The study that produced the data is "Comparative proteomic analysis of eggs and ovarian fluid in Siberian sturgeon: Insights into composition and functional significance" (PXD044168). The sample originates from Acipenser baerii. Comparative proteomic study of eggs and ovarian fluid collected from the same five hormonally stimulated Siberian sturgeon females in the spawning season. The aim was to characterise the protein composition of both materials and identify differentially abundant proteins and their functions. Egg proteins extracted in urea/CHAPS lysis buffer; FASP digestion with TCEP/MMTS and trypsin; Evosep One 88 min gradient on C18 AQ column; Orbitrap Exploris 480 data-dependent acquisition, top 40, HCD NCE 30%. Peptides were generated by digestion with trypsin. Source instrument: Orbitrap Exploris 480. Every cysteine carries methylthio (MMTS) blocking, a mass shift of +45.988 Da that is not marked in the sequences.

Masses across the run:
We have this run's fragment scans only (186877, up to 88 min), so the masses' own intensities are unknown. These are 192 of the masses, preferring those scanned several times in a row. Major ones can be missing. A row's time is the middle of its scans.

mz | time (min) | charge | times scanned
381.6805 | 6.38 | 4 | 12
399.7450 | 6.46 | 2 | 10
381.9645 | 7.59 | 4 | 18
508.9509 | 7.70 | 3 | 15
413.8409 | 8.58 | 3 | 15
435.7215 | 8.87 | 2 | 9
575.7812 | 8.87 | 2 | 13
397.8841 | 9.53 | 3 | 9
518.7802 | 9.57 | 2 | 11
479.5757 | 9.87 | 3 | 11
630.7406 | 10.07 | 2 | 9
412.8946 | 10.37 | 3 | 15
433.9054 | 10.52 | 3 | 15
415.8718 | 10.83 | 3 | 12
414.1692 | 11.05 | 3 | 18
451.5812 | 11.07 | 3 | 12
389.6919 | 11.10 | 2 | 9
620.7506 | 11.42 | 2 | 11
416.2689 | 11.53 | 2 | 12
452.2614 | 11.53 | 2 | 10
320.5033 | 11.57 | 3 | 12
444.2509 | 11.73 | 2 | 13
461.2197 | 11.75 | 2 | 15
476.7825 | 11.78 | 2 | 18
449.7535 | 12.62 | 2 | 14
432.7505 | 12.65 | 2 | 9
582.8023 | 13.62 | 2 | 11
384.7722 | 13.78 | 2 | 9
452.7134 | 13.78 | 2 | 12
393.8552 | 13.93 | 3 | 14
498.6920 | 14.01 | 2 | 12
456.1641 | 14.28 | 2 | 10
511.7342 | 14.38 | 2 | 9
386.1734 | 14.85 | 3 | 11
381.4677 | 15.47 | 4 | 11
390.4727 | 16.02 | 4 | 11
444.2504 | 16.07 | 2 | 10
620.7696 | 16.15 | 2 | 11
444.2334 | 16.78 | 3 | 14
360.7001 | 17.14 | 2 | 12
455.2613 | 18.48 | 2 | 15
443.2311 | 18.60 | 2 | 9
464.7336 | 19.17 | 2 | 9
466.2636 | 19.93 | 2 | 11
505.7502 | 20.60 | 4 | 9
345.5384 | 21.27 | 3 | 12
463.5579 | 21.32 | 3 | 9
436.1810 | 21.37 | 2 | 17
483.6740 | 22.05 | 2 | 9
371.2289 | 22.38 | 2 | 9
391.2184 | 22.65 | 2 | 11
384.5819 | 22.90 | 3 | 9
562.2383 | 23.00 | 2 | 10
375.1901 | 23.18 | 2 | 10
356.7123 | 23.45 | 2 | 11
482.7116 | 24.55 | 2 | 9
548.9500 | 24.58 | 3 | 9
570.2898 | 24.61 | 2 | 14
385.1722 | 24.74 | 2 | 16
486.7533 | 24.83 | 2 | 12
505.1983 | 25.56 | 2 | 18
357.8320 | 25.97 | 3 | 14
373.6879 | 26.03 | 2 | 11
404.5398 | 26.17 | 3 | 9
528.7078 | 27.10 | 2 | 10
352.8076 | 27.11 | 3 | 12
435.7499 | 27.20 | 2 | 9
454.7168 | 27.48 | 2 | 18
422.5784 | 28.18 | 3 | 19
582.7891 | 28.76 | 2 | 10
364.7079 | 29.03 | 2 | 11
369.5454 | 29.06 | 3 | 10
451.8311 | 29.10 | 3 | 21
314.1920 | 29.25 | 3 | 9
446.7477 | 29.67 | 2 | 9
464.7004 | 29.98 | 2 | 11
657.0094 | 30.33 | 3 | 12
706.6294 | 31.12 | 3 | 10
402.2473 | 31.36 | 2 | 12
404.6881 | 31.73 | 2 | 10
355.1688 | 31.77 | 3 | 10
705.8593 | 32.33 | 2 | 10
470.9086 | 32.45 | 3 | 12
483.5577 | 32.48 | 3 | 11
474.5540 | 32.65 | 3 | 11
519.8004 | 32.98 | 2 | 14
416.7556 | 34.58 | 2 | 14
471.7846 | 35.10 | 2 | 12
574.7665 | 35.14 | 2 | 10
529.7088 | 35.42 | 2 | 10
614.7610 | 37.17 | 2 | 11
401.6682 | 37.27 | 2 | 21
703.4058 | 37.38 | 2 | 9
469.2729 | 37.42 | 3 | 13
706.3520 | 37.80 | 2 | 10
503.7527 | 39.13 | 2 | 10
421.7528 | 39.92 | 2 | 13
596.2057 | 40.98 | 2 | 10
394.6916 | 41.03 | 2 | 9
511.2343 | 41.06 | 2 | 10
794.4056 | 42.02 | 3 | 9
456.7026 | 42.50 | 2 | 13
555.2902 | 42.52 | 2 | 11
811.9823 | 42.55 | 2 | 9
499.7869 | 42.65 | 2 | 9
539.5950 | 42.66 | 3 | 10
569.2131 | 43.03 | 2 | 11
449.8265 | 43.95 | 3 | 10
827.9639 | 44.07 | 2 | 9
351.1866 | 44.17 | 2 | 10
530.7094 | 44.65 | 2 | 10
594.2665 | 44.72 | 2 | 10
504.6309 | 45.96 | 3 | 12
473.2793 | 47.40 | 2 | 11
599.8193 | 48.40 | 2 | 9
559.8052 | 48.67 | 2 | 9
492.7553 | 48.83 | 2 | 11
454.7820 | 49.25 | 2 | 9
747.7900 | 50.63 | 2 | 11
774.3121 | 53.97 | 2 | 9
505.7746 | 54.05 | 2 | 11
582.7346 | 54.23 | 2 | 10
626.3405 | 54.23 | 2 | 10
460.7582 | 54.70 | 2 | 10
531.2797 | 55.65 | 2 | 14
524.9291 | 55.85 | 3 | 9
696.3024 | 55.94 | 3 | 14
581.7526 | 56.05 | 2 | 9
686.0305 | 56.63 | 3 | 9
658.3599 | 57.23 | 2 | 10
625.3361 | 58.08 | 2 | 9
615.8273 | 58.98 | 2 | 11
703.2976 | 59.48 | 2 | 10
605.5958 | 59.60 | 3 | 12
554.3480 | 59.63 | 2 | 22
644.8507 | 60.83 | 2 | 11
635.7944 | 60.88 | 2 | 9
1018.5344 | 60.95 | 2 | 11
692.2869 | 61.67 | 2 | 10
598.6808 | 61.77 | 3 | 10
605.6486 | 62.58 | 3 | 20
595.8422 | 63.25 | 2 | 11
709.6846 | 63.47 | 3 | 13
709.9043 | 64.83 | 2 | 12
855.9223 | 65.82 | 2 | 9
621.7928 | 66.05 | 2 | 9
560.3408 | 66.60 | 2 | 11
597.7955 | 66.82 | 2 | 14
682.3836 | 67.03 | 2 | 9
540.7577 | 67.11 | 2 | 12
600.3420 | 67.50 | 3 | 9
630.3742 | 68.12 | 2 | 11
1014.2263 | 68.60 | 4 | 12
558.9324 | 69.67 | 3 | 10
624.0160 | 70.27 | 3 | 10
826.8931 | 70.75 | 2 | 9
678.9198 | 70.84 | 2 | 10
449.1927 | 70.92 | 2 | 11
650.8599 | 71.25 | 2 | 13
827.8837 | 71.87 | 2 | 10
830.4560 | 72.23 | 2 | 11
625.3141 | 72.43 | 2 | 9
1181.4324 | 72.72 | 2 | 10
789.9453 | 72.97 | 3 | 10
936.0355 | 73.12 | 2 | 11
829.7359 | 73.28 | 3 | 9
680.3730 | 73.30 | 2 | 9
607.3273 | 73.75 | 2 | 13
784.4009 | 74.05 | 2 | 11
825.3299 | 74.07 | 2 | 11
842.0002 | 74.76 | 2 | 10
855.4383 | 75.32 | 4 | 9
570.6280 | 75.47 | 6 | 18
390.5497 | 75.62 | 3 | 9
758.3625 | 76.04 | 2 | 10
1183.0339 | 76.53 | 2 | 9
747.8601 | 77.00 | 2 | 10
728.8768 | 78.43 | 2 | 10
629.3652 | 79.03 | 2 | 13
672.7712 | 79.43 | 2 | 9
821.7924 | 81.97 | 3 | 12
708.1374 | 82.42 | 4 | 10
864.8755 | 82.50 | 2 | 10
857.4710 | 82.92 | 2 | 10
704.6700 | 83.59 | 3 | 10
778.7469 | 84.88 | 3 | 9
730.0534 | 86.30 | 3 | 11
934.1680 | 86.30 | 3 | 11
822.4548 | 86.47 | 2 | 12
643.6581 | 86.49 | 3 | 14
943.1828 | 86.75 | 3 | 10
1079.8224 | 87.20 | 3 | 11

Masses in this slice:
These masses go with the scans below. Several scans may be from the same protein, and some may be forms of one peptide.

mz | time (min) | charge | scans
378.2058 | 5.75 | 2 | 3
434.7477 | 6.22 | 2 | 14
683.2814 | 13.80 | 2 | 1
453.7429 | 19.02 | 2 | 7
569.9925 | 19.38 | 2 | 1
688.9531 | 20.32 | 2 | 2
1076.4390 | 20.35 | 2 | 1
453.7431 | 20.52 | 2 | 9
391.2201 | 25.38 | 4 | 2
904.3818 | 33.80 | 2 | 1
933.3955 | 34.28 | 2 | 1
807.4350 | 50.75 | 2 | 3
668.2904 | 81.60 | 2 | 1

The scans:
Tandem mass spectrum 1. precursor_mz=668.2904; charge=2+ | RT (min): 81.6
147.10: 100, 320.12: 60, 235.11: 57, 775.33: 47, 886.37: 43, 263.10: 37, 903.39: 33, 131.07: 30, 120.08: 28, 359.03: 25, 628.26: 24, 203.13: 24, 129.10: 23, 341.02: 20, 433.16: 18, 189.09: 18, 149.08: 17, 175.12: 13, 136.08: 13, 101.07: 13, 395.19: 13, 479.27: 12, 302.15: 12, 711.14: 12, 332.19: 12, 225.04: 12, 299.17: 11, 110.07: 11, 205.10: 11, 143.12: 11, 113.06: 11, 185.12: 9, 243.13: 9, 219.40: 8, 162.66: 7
Explained peaks: 320.12 -> b3; 235.11 -> a2; 775.33 -> y6; 263.10 -> b2; 903.39 -> y7; 120.08 -> F immonium; 628.26 -> y5; 101.07 -> Q immonium; 332.19 -> y3; 299.17 -> int(GIQ)
Top hit: DFGIQFCFQGK
How sure: 0.90
From: Vitellogenin-like (AOXY_G13922, A0AAD8G1Q3, Acipenser oxyrinchus)

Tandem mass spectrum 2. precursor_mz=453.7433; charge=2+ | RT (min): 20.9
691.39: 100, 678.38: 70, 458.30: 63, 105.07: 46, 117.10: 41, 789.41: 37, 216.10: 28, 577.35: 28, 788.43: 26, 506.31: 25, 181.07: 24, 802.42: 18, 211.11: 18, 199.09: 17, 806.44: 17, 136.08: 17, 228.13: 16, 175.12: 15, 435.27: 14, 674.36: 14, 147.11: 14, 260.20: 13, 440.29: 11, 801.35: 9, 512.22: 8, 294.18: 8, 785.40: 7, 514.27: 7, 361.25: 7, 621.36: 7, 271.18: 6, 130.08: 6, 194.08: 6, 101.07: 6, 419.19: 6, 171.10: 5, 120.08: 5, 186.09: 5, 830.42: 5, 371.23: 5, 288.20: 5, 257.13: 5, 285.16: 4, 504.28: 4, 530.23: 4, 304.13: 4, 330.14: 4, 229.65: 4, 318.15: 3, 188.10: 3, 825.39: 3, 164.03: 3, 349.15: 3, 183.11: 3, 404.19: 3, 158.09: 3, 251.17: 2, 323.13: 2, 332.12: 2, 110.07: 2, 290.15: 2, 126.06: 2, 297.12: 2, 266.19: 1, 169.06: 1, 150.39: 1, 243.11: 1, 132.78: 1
Explained peaks: 691.39 -> y6; 216.10 -> b2; 577.35 -> y5; 506.31 -> y4; 802.42 -> y7-17; 175.12 -> y1; 435.27 -> y3; 674.36 -> y6-17; 271.18 -> y2-17; 101.07 -> Q immonium; 120.08 -> F immonium; 288.20 -> y2; 257.13 -> int(NAA); 330.14 -> b3; 188.10 -> a2; 404.19 -> int(NAAF); 158.09 -> y1-17; 290.15 -> int(AAF)
Top hit: SQNAAFIR
How sure: 0.99
From: Vitellogenin-like (AOXY_G13922, A0AAD8G1Q3, Acipenser oxyrinchus)
Another precursor seems to contribute: VQGYPTIK (2+), giving 147.11 -> y1; 228.13 -> b2; 260.20 -> y2; 285.16 -> b3; 361.25 -> y3; 458.30 -> y4; 621.36 -> y5; 678.38 -> y6; 806.44 -> y7

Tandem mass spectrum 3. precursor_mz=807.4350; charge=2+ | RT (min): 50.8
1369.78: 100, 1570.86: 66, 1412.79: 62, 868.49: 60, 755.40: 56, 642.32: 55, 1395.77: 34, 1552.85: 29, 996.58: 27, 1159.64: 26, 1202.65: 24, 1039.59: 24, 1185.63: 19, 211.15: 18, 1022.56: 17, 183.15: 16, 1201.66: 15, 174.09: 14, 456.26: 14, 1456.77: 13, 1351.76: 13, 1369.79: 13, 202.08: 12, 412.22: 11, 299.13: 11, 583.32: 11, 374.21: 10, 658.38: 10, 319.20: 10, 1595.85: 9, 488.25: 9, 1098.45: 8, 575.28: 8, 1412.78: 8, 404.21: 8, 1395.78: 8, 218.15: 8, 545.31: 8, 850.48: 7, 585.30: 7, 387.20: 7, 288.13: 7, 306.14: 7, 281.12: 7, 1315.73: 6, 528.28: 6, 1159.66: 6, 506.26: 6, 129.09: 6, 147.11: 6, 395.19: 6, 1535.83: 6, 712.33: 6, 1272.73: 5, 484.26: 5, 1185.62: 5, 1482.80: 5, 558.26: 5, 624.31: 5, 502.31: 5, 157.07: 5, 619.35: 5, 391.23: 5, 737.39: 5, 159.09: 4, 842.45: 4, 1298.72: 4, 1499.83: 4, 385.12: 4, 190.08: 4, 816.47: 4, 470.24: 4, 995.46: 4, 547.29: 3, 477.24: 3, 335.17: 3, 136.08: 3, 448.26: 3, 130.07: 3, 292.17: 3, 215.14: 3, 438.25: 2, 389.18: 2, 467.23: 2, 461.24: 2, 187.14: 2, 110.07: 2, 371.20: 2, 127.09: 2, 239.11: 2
Explained peaks: 1412.79 -> y12; 868.49 -> y8; 755.40 -> y7; 642.32 -> y6; 1395.77 -> y12-17; 1202.65 -> y10; 1039.59 -> y9; 1185.63 -> y10-17; 211.15 -> int(PL); 1022.56 -> y9-17; 183.15 -> int(PL-28); 174.09 -> a2; 456.26 -> y4; 202.08 -> b2; 412.22 -> b4; 299.13 -> b3; 374.21 -> int(PLY); 658.38 -> y11^2+; 319.20 -> y3; 575.28 -> b5; 218.15 -> y2; 545.31 -> int(PLYK(+43.01)); 850.48 -> y8-18; 585.30 -> y5; 281.12 -> b3-18; 1315.73 -> y11; 147.11 -> y1; 395.19 -> b4-17; 1482.80 -> y13-17; 558.26 -> b5-17; 624.31 -> y6-18; 737.39 -> y7-18; 842.45 -> b7-17; 1298.72 -> y11-17; 1499.83 -> y13; 547.29 -> a5; 335.17 -> int(YK(+43.01)); 136.08 -> Y immonium; 448.26 -> int(LYK(+43.01)); 438.25 -> y4-18; 461.24 -> int(SPLY); 110.07 -> H immonium; 239.11 -> int(HT)
Top hit: NSPLYK(+43.01)IIGEHTAK
How sure: 0.90
From: Vitellogenin-like (AOXY_G13922, A0AAD8G1Q3, Acipenser oxyrinchus)

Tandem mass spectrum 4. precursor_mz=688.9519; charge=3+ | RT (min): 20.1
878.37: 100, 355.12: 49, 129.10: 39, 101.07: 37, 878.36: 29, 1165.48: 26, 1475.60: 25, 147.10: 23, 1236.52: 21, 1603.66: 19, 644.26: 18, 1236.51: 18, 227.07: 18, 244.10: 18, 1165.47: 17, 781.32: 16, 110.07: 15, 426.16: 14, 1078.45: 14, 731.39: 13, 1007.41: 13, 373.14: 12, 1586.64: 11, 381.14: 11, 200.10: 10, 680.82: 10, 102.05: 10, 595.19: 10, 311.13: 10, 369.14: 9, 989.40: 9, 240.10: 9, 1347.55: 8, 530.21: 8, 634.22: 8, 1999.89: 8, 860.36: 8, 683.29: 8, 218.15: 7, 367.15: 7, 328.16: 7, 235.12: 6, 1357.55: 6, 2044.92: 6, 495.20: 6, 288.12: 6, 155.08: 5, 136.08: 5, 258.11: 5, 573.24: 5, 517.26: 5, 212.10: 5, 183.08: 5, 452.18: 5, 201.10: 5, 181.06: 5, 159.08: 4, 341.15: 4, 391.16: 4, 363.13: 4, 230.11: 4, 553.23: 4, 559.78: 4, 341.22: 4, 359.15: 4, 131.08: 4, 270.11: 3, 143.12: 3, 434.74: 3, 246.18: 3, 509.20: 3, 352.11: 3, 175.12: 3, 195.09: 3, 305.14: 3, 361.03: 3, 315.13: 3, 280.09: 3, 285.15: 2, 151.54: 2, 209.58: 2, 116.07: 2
Explained peaks: 878.37 -> y7; 355.12 -> b3-18; 101.07 -> Q immonium; 1165.48 -> y10; 1475.60 -> y13-18; 1603.66 -> y14-18; 644.26 -> y5; 1236.51 -> y11; 227.07 -> b2-18; 781.32 -> y6; 110.07 -> H immonium; 426.16 -> b4-18; 1078.45 -> y9; 1007.41 -> y8; 373.14 -> b3; 200.10 -> int(QA); 989.40 -> y8-18; 240.10 -> int(QE-18); 1347.55 -> y12-18; 530.21 -> y4; 683.29 -> y12^2+; 218.15 -> y2; 367.15 -> y3; 328.16 -> int(QAQ); 235.12 -> int(PH); 495.20 -> y8-18^2+; 136.08 -> Y immonium; 258.11 -> int(QE); 212.10 -> int(ASA-18); 159.08 -> int(AS); 391.16 -> y6^2+; 230.11 -> int(ASA); 131.08 -> int(AS-28); 315.13 -> int(DQA)
Top hit: EDQAQQEASAEPHNYCAK
How sure: 0.99
From: Vitellogenin-like (AOXY_G13922, A0AAD8G1Q3, Acipenser oxyrinchus)

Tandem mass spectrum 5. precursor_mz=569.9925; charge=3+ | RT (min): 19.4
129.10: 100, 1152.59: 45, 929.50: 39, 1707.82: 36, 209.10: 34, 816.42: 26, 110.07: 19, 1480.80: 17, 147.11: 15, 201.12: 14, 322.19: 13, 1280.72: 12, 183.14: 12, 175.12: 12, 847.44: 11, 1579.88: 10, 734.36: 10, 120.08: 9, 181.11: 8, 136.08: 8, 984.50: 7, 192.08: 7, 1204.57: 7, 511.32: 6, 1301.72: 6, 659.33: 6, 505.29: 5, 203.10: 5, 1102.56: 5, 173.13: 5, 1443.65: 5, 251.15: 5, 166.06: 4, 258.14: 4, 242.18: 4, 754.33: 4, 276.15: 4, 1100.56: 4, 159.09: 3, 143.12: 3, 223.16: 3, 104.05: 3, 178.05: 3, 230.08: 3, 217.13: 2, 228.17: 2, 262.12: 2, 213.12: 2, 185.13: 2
Explained peaks: 129.10 -> y1-18; 1152.59 -> y10; 110.07 -> H immonium; 1480.80 -> y13; 147.11 -> y1; 322.19 -> int(AHI); 847.44 -> y7; 1579.88 -> y14; 734.36 -> y6; 984.50 -> y8; 1301.72 -> b12-18; 258.14 -> y2-18; 276.15 -> y2; 228.17 -> b2
Top hit: KVSLKPAHIEESLEK
How sure: 0.99
From: Vitellogenin-like (AOXY_G13922, A0AAD8G1Q3, Acipenser oxyrinchus)

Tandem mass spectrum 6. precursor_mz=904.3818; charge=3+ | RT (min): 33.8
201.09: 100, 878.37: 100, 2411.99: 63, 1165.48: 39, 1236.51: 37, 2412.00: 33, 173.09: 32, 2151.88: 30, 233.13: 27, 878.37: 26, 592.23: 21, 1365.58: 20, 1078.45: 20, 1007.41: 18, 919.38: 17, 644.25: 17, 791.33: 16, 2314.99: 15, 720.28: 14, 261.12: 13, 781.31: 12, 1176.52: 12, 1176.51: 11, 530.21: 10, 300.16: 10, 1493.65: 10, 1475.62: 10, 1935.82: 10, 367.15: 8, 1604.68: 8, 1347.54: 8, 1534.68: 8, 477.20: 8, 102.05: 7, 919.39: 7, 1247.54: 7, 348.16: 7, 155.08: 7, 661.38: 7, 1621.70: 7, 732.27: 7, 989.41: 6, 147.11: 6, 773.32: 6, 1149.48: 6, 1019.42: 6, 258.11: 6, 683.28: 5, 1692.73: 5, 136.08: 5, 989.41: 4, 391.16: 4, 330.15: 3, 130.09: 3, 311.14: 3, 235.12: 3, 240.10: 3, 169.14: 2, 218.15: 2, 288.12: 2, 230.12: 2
Relative to scan 4, the neutral mass is about 646.29 Da heavier. Recurring here: that scan's y6, y6^2+, y7, y8, y9, y10, y11 and y12^2+. Moved by the same mass: that scan's b3 to 1019.42 (b9 here).
Explained peaks: 201.09 -> b2; 878.37 -> y7; 2411.99 -> y21; 1165.48 -> y10; 1236.51 -> y11; 173.09 -> a2; 2151.88 -> y19; 233.13 -> int(PY-28); 592.23 -> int(PYSED); 1365.58 -> y12; 1078.45 -> y9; 1007.41 -> y8; 644.25 -> y5; 720.28 -> int(PYSEDQ); 261.12 -> int(PY); 781.31 -> y6; 530.21 -> y4; 300.16 -> b3; 1475.62 -> b13; 1935.82 -> y17; 367.15 -> y3; 1347.54 -> y12-18; 1247.54 -> y22-17^2+; 1621.70 -> y14; 732.27 -> int(PHNYCA); 147.11 -> y1; 1149.48 -> y20-17^2+; 1019.42 -> b9; 258.11 -> int(QE); 683.28 -> y12^2+; 1692.73 -> y15; 136.08 -> Y immonium; 989.41 -> y8-18; 391.16 -> y6^2+; 130.09 -> y1-17; 235.12 -> int(PH); 240.10 -> int(QE-18); 218.15 -> y2; 288.12 -> int(EAS); 230.12 -> int(ASA)
Top hit: AEVPYSEDQAQQEASAEPHNYCAK
How sure: 0.99
From: Vitellogenin-like (AOXY_G13922, A0AAD8G1Q3, Acipenser oxyrinchus)

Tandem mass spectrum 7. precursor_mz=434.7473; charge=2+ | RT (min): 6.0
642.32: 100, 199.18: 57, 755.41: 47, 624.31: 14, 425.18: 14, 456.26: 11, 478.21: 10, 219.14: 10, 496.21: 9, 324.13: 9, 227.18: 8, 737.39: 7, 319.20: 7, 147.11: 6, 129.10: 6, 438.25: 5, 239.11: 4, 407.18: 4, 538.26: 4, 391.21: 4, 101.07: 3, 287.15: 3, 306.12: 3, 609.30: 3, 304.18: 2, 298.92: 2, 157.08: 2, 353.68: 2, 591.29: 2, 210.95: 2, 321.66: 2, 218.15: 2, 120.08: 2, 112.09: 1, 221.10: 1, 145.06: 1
Against scan 3, this peptide measures about 745.38 Da lighter. Shared peaks include scan 3's y1, y2, y3, y4, y6 and y7.
Explained peaks: 642.32 -> y6; 199.18 -> a2; 755.41 -> y7; 624.31 -> y6-18; 425.18 -> int(GEHT); 456.26 -> y4; 324.13 -> int(GEH); 227.18 -> b2; 737.39 -> y7-18; 319.20 -> y3; 147.11 -> y1; 438.25 -> y4-18; 239.11 -> int(HT); 306.12 -> int(GEH-18); 321.66 -> y6^2+; 218.15 -> y2; 221.10 -> int(HT-18)
Top hit: IIGEHTAK
How sure: 0.99
From: Vitellogenin-like (AOXY_G13922, A0AAD8G1Q3, Acipenser oxyrinchus)

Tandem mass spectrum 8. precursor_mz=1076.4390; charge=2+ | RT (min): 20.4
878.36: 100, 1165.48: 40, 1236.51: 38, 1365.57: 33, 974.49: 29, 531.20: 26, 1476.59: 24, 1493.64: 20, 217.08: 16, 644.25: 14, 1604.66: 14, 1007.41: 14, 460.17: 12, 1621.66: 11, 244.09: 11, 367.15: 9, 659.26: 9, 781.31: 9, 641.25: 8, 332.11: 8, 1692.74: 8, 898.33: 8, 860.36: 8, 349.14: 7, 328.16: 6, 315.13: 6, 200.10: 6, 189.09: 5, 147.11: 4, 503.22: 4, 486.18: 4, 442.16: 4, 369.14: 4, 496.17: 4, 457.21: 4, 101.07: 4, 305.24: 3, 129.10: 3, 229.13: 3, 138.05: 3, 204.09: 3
Compared with scan 4, this peptide measures about 87.03 Da heavier. Recurring here: scan 4's y3, y5, y6, y7, y8, y10 and y11. Shifted by that mass: that scan's b3 to 460.17 (b4 here).
Explained peaks: 878.36 -> y7; 1165.48 -> y10; 1236.51 -> y11; 1365.57 -> y12; 531.20 -> b5; 1476.59 -> y13-17; 217.08 -> b2; 644.25 -> y5; 1604.66 -> b15-18; 1007.41 -> y8; 460.17 -> b4; 1621.66 -> y14; 244.09 -> int(DQ); 367.15 -> y3; 659.26 -> b6; 781.31 -> y6; 641.25 -> b6-18; 332.11 -> b3; 349.14 -> y3-18; 328.16 -> int(QAQ); 315.13 -> int(DQA); 200.10 -> int(QA); 189.09 -> a2; 147.11 -> y1; 442.16 -> b4-18; 457.21 -> int(AQQE); 101.07 -> Q immonium; 129.10 -> y1-18
Top hit: SEDQAQQEASAEPHNYCAK
How sure: 0.99
From: Vitellogenin-like (AOXY_G13922, A0AAD8G1Q3, Acipenser oxyrinchus)

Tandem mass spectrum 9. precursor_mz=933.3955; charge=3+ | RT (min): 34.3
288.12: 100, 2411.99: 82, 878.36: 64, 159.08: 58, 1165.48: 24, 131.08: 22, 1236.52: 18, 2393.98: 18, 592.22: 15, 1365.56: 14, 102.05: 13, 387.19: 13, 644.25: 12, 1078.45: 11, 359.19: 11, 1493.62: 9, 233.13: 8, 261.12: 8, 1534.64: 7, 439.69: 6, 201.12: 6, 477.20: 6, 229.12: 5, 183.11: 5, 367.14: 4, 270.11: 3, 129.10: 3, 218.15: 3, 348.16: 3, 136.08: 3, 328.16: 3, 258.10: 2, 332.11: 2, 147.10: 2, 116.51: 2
Against scan 6, this peptide measures about 87.04 Da heavier. Recurring here: scan 6's y3, y5, y7, y9, y10, y11, y12 and y21. Moved by the same mass: scan 6's b3 to 387.19 (b4 here).
Explained peaks: 288.12 -> b3; 2411.99 -> y21; 878.36 -> y7; 159.08 -> b2; 1165.48 -> y10; 131.08 -> a2; 1236.52 -> y11; 2393.98 -> y21-18; 592.22 -> int(PYSED); 1365.56 -> y12; 102.05 -> E immonium; 387.19 -> b4; 644.25 -> y5; 1078.45 -> y9; 359.19 -> a4; 1493.62 -> y13; 233.13 -> int(PY-28); 261.12 -> int(PY); 439.69 -> y7^2+; 201.12 -> y2-17; 477.20 -> int(PYSE); 229.12 -> int(EV); 367.14 -> y3; 270.11 -> b3-18; 129.10 -> y1-18; 218.15 -> y2; 348.16 -> int(PYS); 136.08 -> Y immonium; 328.16 -> int(QAQ); 332.11 -> int(SED)
Top hit: SAEVPYSEDQAQQEASAEPHNYCAK
How sure: 0.99
From: Vitellogenin-like (AOXY_G13922, A0AAD8G1Q3, Acipenser oxyrinchus)

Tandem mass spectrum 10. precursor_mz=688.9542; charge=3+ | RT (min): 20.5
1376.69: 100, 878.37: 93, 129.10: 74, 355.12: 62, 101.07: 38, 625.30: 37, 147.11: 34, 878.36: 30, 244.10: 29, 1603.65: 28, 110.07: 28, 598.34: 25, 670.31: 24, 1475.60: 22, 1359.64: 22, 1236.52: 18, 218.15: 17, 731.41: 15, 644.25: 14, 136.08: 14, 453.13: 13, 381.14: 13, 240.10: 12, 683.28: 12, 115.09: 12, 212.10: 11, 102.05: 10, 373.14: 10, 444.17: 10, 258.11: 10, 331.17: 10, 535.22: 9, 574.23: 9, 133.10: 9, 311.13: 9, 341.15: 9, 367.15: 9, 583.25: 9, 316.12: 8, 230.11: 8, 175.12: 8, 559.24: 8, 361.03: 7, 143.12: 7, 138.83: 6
Same precursor as scan 4 and at about the same time. The peaks in common include that scan's b3, y2, y3, y5, y7, y11 and y12^2+.
Explained peaks: 101.07 -> Q immonium; 147.11 -> y1; 878.36 -> y7; 1603.65 -> y14-18; 110.07 -> H immonium; 1475.60 -> y13-18; 1236.52 -> y11; 218.15 -> y2; 644.25 -> y5; 136.08 -> Y immonium; 683.28 -> y12^2+; 212.10 -> int(ASA-18); 373.14 -> b3; 444.17 -> b4; 574.23 -> y10-18^2+; 367.15 -> y3; 583.25 -> y10^2+; 230.11 -> int(ASA)
Top hit: EDQAQQEASAEPHNYCAK
How sure: 0.95
From: Vitellogenin-like (AOXY_G13922, A0AAD8G1Q3, Acipenser oxyrinchus)

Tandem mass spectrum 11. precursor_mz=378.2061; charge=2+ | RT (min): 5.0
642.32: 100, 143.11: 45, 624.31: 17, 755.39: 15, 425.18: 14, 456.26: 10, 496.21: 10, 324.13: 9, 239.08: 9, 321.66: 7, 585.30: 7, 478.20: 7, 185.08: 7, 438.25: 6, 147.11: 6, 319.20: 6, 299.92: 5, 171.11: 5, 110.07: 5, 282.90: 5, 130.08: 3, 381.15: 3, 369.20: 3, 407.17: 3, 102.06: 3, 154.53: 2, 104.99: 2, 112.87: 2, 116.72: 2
Against scan 7, this peptide measures about 113.08 Da lighter. Recurring here: that scan's y1, y3, y4, y6 and y6^2+.
Explained peaks: 642.32 -> y6; 624.31 -> y6-18; 425.18 -> int(GEHT); 456.26 -> y4; 324.13 -> int(GEH); 321.66 -> y6^2+; 585.30 -> y5; 438.25 -> y4-18; 147.11 -> y1; 319.20 -> y3; 171.11 -> b2; 110.07 -> H immonium; 369.20 -> parent-18^2+; 102.06 -> E immonium
Top hit: IGEHTAK
How sure: 0.99
From: Vitellogenin-like (AOXY_G13922, A0AAD8G1Q3, Acipenser oxyrinchus)

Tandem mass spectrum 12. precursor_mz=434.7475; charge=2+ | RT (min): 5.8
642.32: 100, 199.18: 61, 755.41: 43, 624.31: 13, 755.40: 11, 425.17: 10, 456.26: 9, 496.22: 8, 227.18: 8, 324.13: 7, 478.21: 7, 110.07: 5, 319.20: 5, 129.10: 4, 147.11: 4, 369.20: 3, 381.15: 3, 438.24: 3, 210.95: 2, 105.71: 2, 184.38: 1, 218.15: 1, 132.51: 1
Same precursor as scan 7 and at about the same time. Shared peaks include scan 7's b2, y1, y2, y3, y4, y6 and y7.
Explained peaks: 642.32 -> y6; 199.18 -> a2; 624.31 -> y6-18; 755.40 -> y7; 456.26 -> y4; 227.18 -> b2; 324.13 -> int(GEH); 110.07 -> H immonium; 319.20 -> y3; 129.10 -> y1-18; 147.11 -> y1; 369.20 -> y7-18^2+; 438.24 -> y4-18; 218.15 -> y2
Top hit: IIGEHTAK
How sure: 0.99
From: Vitellogenin-like (AOXY_G13922, A0AAD8G1Q3, Acipenser oxyrinchus)

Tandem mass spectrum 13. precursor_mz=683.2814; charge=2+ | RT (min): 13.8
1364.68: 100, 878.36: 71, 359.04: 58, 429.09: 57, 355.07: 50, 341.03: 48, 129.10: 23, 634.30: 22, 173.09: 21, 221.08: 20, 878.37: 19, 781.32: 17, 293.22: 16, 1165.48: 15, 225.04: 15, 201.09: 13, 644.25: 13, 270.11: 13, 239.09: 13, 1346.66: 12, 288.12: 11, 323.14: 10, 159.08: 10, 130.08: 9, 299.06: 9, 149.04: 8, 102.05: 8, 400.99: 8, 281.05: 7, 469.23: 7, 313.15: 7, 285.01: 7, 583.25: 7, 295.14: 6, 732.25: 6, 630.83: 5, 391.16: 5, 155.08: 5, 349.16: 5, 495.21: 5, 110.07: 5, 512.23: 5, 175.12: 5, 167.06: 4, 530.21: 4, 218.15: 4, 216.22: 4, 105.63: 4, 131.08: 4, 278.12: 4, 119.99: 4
Against scan 4, the neutral mass is about 699.29 Da lighter. Recurring here: that scan's y2, y4, y5, y6, y6^2+, y7 and y10.
Explained peaks: 129.10 -> y1-18; 173.09 -> a2; 878.37 -> y7; 781.32 -> y6; 1165.48 -> y10; 201.09 -> b2; 644.25 -> y5; 270.11 -> b3-18; 288.12 -> b3; 102.05 -> a1; 583.25 -> y10^2+; 391.16 -> y6^2+; 495.21 -> y8-18^2+; 110.07 -> H immonium; 530.21 -> y4; 218.15 -> y2
Top hit: EASAEPHNYCAK
How sure: 0.99
From: Vitellogenin-like (AOXY_G13922, A0AAD8G1Q3, Acipenser oxyrinchus)

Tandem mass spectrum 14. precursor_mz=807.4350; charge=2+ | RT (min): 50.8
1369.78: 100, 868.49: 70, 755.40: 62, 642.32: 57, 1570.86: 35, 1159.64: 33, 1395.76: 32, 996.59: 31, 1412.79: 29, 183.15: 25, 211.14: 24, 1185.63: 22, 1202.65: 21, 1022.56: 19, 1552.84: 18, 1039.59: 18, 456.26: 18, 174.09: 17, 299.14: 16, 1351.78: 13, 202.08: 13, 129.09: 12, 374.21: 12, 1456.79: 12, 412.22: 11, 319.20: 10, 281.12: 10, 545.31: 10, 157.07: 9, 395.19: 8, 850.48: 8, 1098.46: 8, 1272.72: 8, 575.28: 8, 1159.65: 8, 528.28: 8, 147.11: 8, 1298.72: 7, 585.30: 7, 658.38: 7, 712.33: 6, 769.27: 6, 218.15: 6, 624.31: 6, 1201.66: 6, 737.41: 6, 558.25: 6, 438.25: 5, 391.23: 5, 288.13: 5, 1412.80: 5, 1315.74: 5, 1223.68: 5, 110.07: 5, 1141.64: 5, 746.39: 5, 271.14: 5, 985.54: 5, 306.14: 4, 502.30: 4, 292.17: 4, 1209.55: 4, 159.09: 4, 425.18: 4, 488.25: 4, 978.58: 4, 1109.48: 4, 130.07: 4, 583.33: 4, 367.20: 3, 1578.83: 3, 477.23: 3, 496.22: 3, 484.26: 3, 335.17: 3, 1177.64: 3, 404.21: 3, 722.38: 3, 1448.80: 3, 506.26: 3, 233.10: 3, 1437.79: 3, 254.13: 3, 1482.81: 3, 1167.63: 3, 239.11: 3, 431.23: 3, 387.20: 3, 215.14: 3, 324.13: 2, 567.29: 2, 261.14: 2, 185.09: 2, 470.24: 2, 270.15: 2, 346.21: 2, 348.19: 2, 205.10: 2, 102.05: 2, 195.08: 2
Same precursor as scan 3 and at about the same time. Recurring here: that scan's y5, y6, y7, y8, y9, y10, y11 and y12.
Explained peaks: 868.49 -> y8; 755.40 -> y7; 642.32 -> y6; 1395.76 -> y12-17; 1412.79 -> y12; 183.15 -> int(PL-28); 211.14 -> int(PL); 1185.63 -> y10-17; 1202.65 -> y10; 1022.56 -> y9-17; 1039.59 -> y9; 456.26 -> y4; 174.09 -> a2; 299.14 -> b3; 202.08 -> b2; 374.21 -> int(PLY); 412.22 -> b4; 319.20 -> y3; 281.12 -> b3-18; 545.31 -> int(PLYK(+43.01)); 395.19 -> b4-17; 850.48 -> y8-18; 575.28 -> b5; 147.11 -> y1; 1298.72 -> y11-17; 585.30 -> y5; 218.15 -> y2; 624.31 -> y6-18; 558.25 -> b5-17; 438.25 -> y4-18; 1315.74 -> y11; 110.07 -> H immonium; 746.39 -> b6; 425.18 -> int(GEHT); 335.17 -> int(YK(+43.01)); 1482.81 -> y13-17; 239.11 -> int(HT); 567.29 -> y5-18; 102.05 -> E immonium
Top hit: NSPLYK(+43.01)IIGEHTAK
How sure: 0.90
From: Vitellogenin-like (AOXY_G13922, A0AAD8G1Q3, Acipenser oxyrinchus)

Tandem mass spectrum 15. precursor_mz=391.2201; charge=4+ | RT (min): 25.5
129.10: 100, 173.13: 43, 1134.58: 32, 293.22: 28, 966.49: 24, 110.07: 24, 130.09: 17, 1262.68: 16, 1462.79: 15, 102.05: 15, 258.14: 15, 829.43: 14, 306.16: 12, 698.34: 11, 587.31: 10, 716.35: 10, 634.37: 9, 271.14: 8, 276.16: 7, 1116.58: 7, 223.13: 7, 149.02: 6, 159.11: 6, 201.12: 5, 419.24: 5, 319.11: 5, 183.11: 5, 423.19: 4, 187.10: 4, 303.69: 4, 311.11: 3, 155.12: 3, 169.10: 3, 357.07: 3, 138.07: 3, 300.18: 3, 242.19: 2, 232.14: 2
Explained peaks: 129.10 -> y1-18; 173.13 -> int(SL-28); 1134.58 -> y10; 966.49 -> y8; 110.07 -> H immonium; 130.09 -> y1-17; 1262.68 -> y11; 1462.79 -> y13; 102.05 -> E immonium; 258.14 -> y2-18; 829.43 -> y7; 306.16 -> int(PAH); 698.34 -> y6-18; 587.31 -> y5; 716.35 -> y6; 276.16 -> y2; 1116.58 -> y10-18; 159.11 -> a2; 201.12 -> int(SL); 419.24 -> int(PAHI); 183.11 -> int(SL-18); 169.10 -> b2-18; 242.19 -> int(LK)
Top hit: VSLKPAHIEE(-18.01)SLEK
How sure: 0.45
Alternative assignments: VSLKPAHIEES(-18.01)LEK (prob. 0.40)
Too few site-determining ions to place the modification firmly.
From: Vitellogenin-like (AOXY_G13922, A0AAD8G1Q3, Acipenser oxyrinchus)

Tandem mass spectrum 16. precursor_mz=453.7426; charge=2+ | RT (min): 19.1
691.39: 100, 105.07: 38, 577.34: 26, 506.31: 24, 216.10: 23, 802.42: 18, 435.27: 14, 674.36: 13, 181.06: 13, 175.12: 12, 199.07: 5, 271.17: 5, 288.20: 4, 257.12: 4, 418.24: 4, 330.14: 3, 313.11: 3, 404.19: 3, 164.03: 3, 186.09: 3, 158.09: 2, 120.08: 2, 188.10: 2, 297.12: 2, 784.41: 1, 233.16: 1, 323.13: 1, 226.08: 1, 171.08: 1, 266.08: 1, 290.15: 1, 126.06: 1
Same precursor as scan 2, but 2 min earlier. Recurring here: scan 2's b2, b3, y1, y2, y3, y4, y5 and y6.
Explained peaks: 691.39 -> y6; 577.34 -> y5; 506.31 -> y4; 216.10 -> b2; 802.42 -> y7-17; 435.27 -> y3; 674.36 -> y6-17; 175.12 -> y1; 199.07 -> b2-17; 288.20 -> y2; 257.12 -> int(NAA); 418.24 -> y3-17; 330.14 -> b3; 313.11 -> b3-17; 404.19 -> int(NAAF); 186.09 -> int(NA); 158.09 -> y1-17; 120.08 -> F immonium; 188.10 -> a2
Top hit: SQNAAFIR
How sure: 0.99
From: Vitellogenin-like (AOXY_G13922, A0AAD8G1Q3, Acipenser oxyrinchus)

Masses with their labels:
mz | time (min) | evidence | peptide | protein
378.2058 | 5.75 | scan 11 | IGEHTAK | Vitellogenin-like (A0AAD8G1Q3)
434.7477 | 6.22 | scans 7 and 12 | IIGEHTAK | Vitellogenin-like (A0AAD8G1Q3)
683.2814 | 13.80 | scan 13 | EASAEPHNYCAK | Vitellogenin-like (A0AAD8G1Q3)
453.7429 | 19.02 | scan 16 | SQNAAFIR | Vitellogenin-like (A0AAD8G1Q3)
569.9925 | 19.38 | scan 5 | KVSLKPAHIEESLEK | Vitellogenin-like (A0AAD8G1Q3)
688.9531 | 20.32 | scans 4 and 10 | EDQAQQEASAEPHNYCAK | Vitellogenin-like (A0AAD8G1Q3)
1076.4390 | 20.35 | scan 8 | SEDQAQQEASAEPHNYCAK | Vitellogenin-like (A0AAD8G1Q3)
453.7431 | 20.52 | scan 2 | SQNAAFIR | Vitellogenin-like (A0AAD8G1Q3)
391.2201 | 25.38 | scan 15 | VSLKPAHIEE(-18.01)SLEK (site uncertain) | Vitellogenin-like (A0AAD8G1Q3)
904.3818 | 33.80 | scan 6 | AEVPYSEDQAQQEASAEPHNYCAK | Vitellogenin-like (A0AAD8G1Q3)
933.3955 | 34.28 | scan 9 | SAEVPYSEDQAQQEASAEPHNYCAK | Vitellogenin-like (A0AAD8G1Q3)
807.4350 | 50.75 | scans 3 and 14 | NSPLYK(+43.01)IIGEHTAK | Vitellogenin-like (A0AAD8G1Q3)
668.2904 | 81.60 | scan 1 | DFGIQFCFQGK | Vitellogenin-like (A0AAD8G1Q3)

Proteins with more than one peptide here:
- Scans 1, 2, 3, 4, 5, 6, 7, 8, 9, 10, 11, 12, 13, 14, 15 and 16: 12 peptides of Vitellogenin-like (AOXY_G13922, A0AAD8G1Q3, Acipenser oxyrinchus). These scans cover residues 966-990 and 993-1039 of its 1749 residues.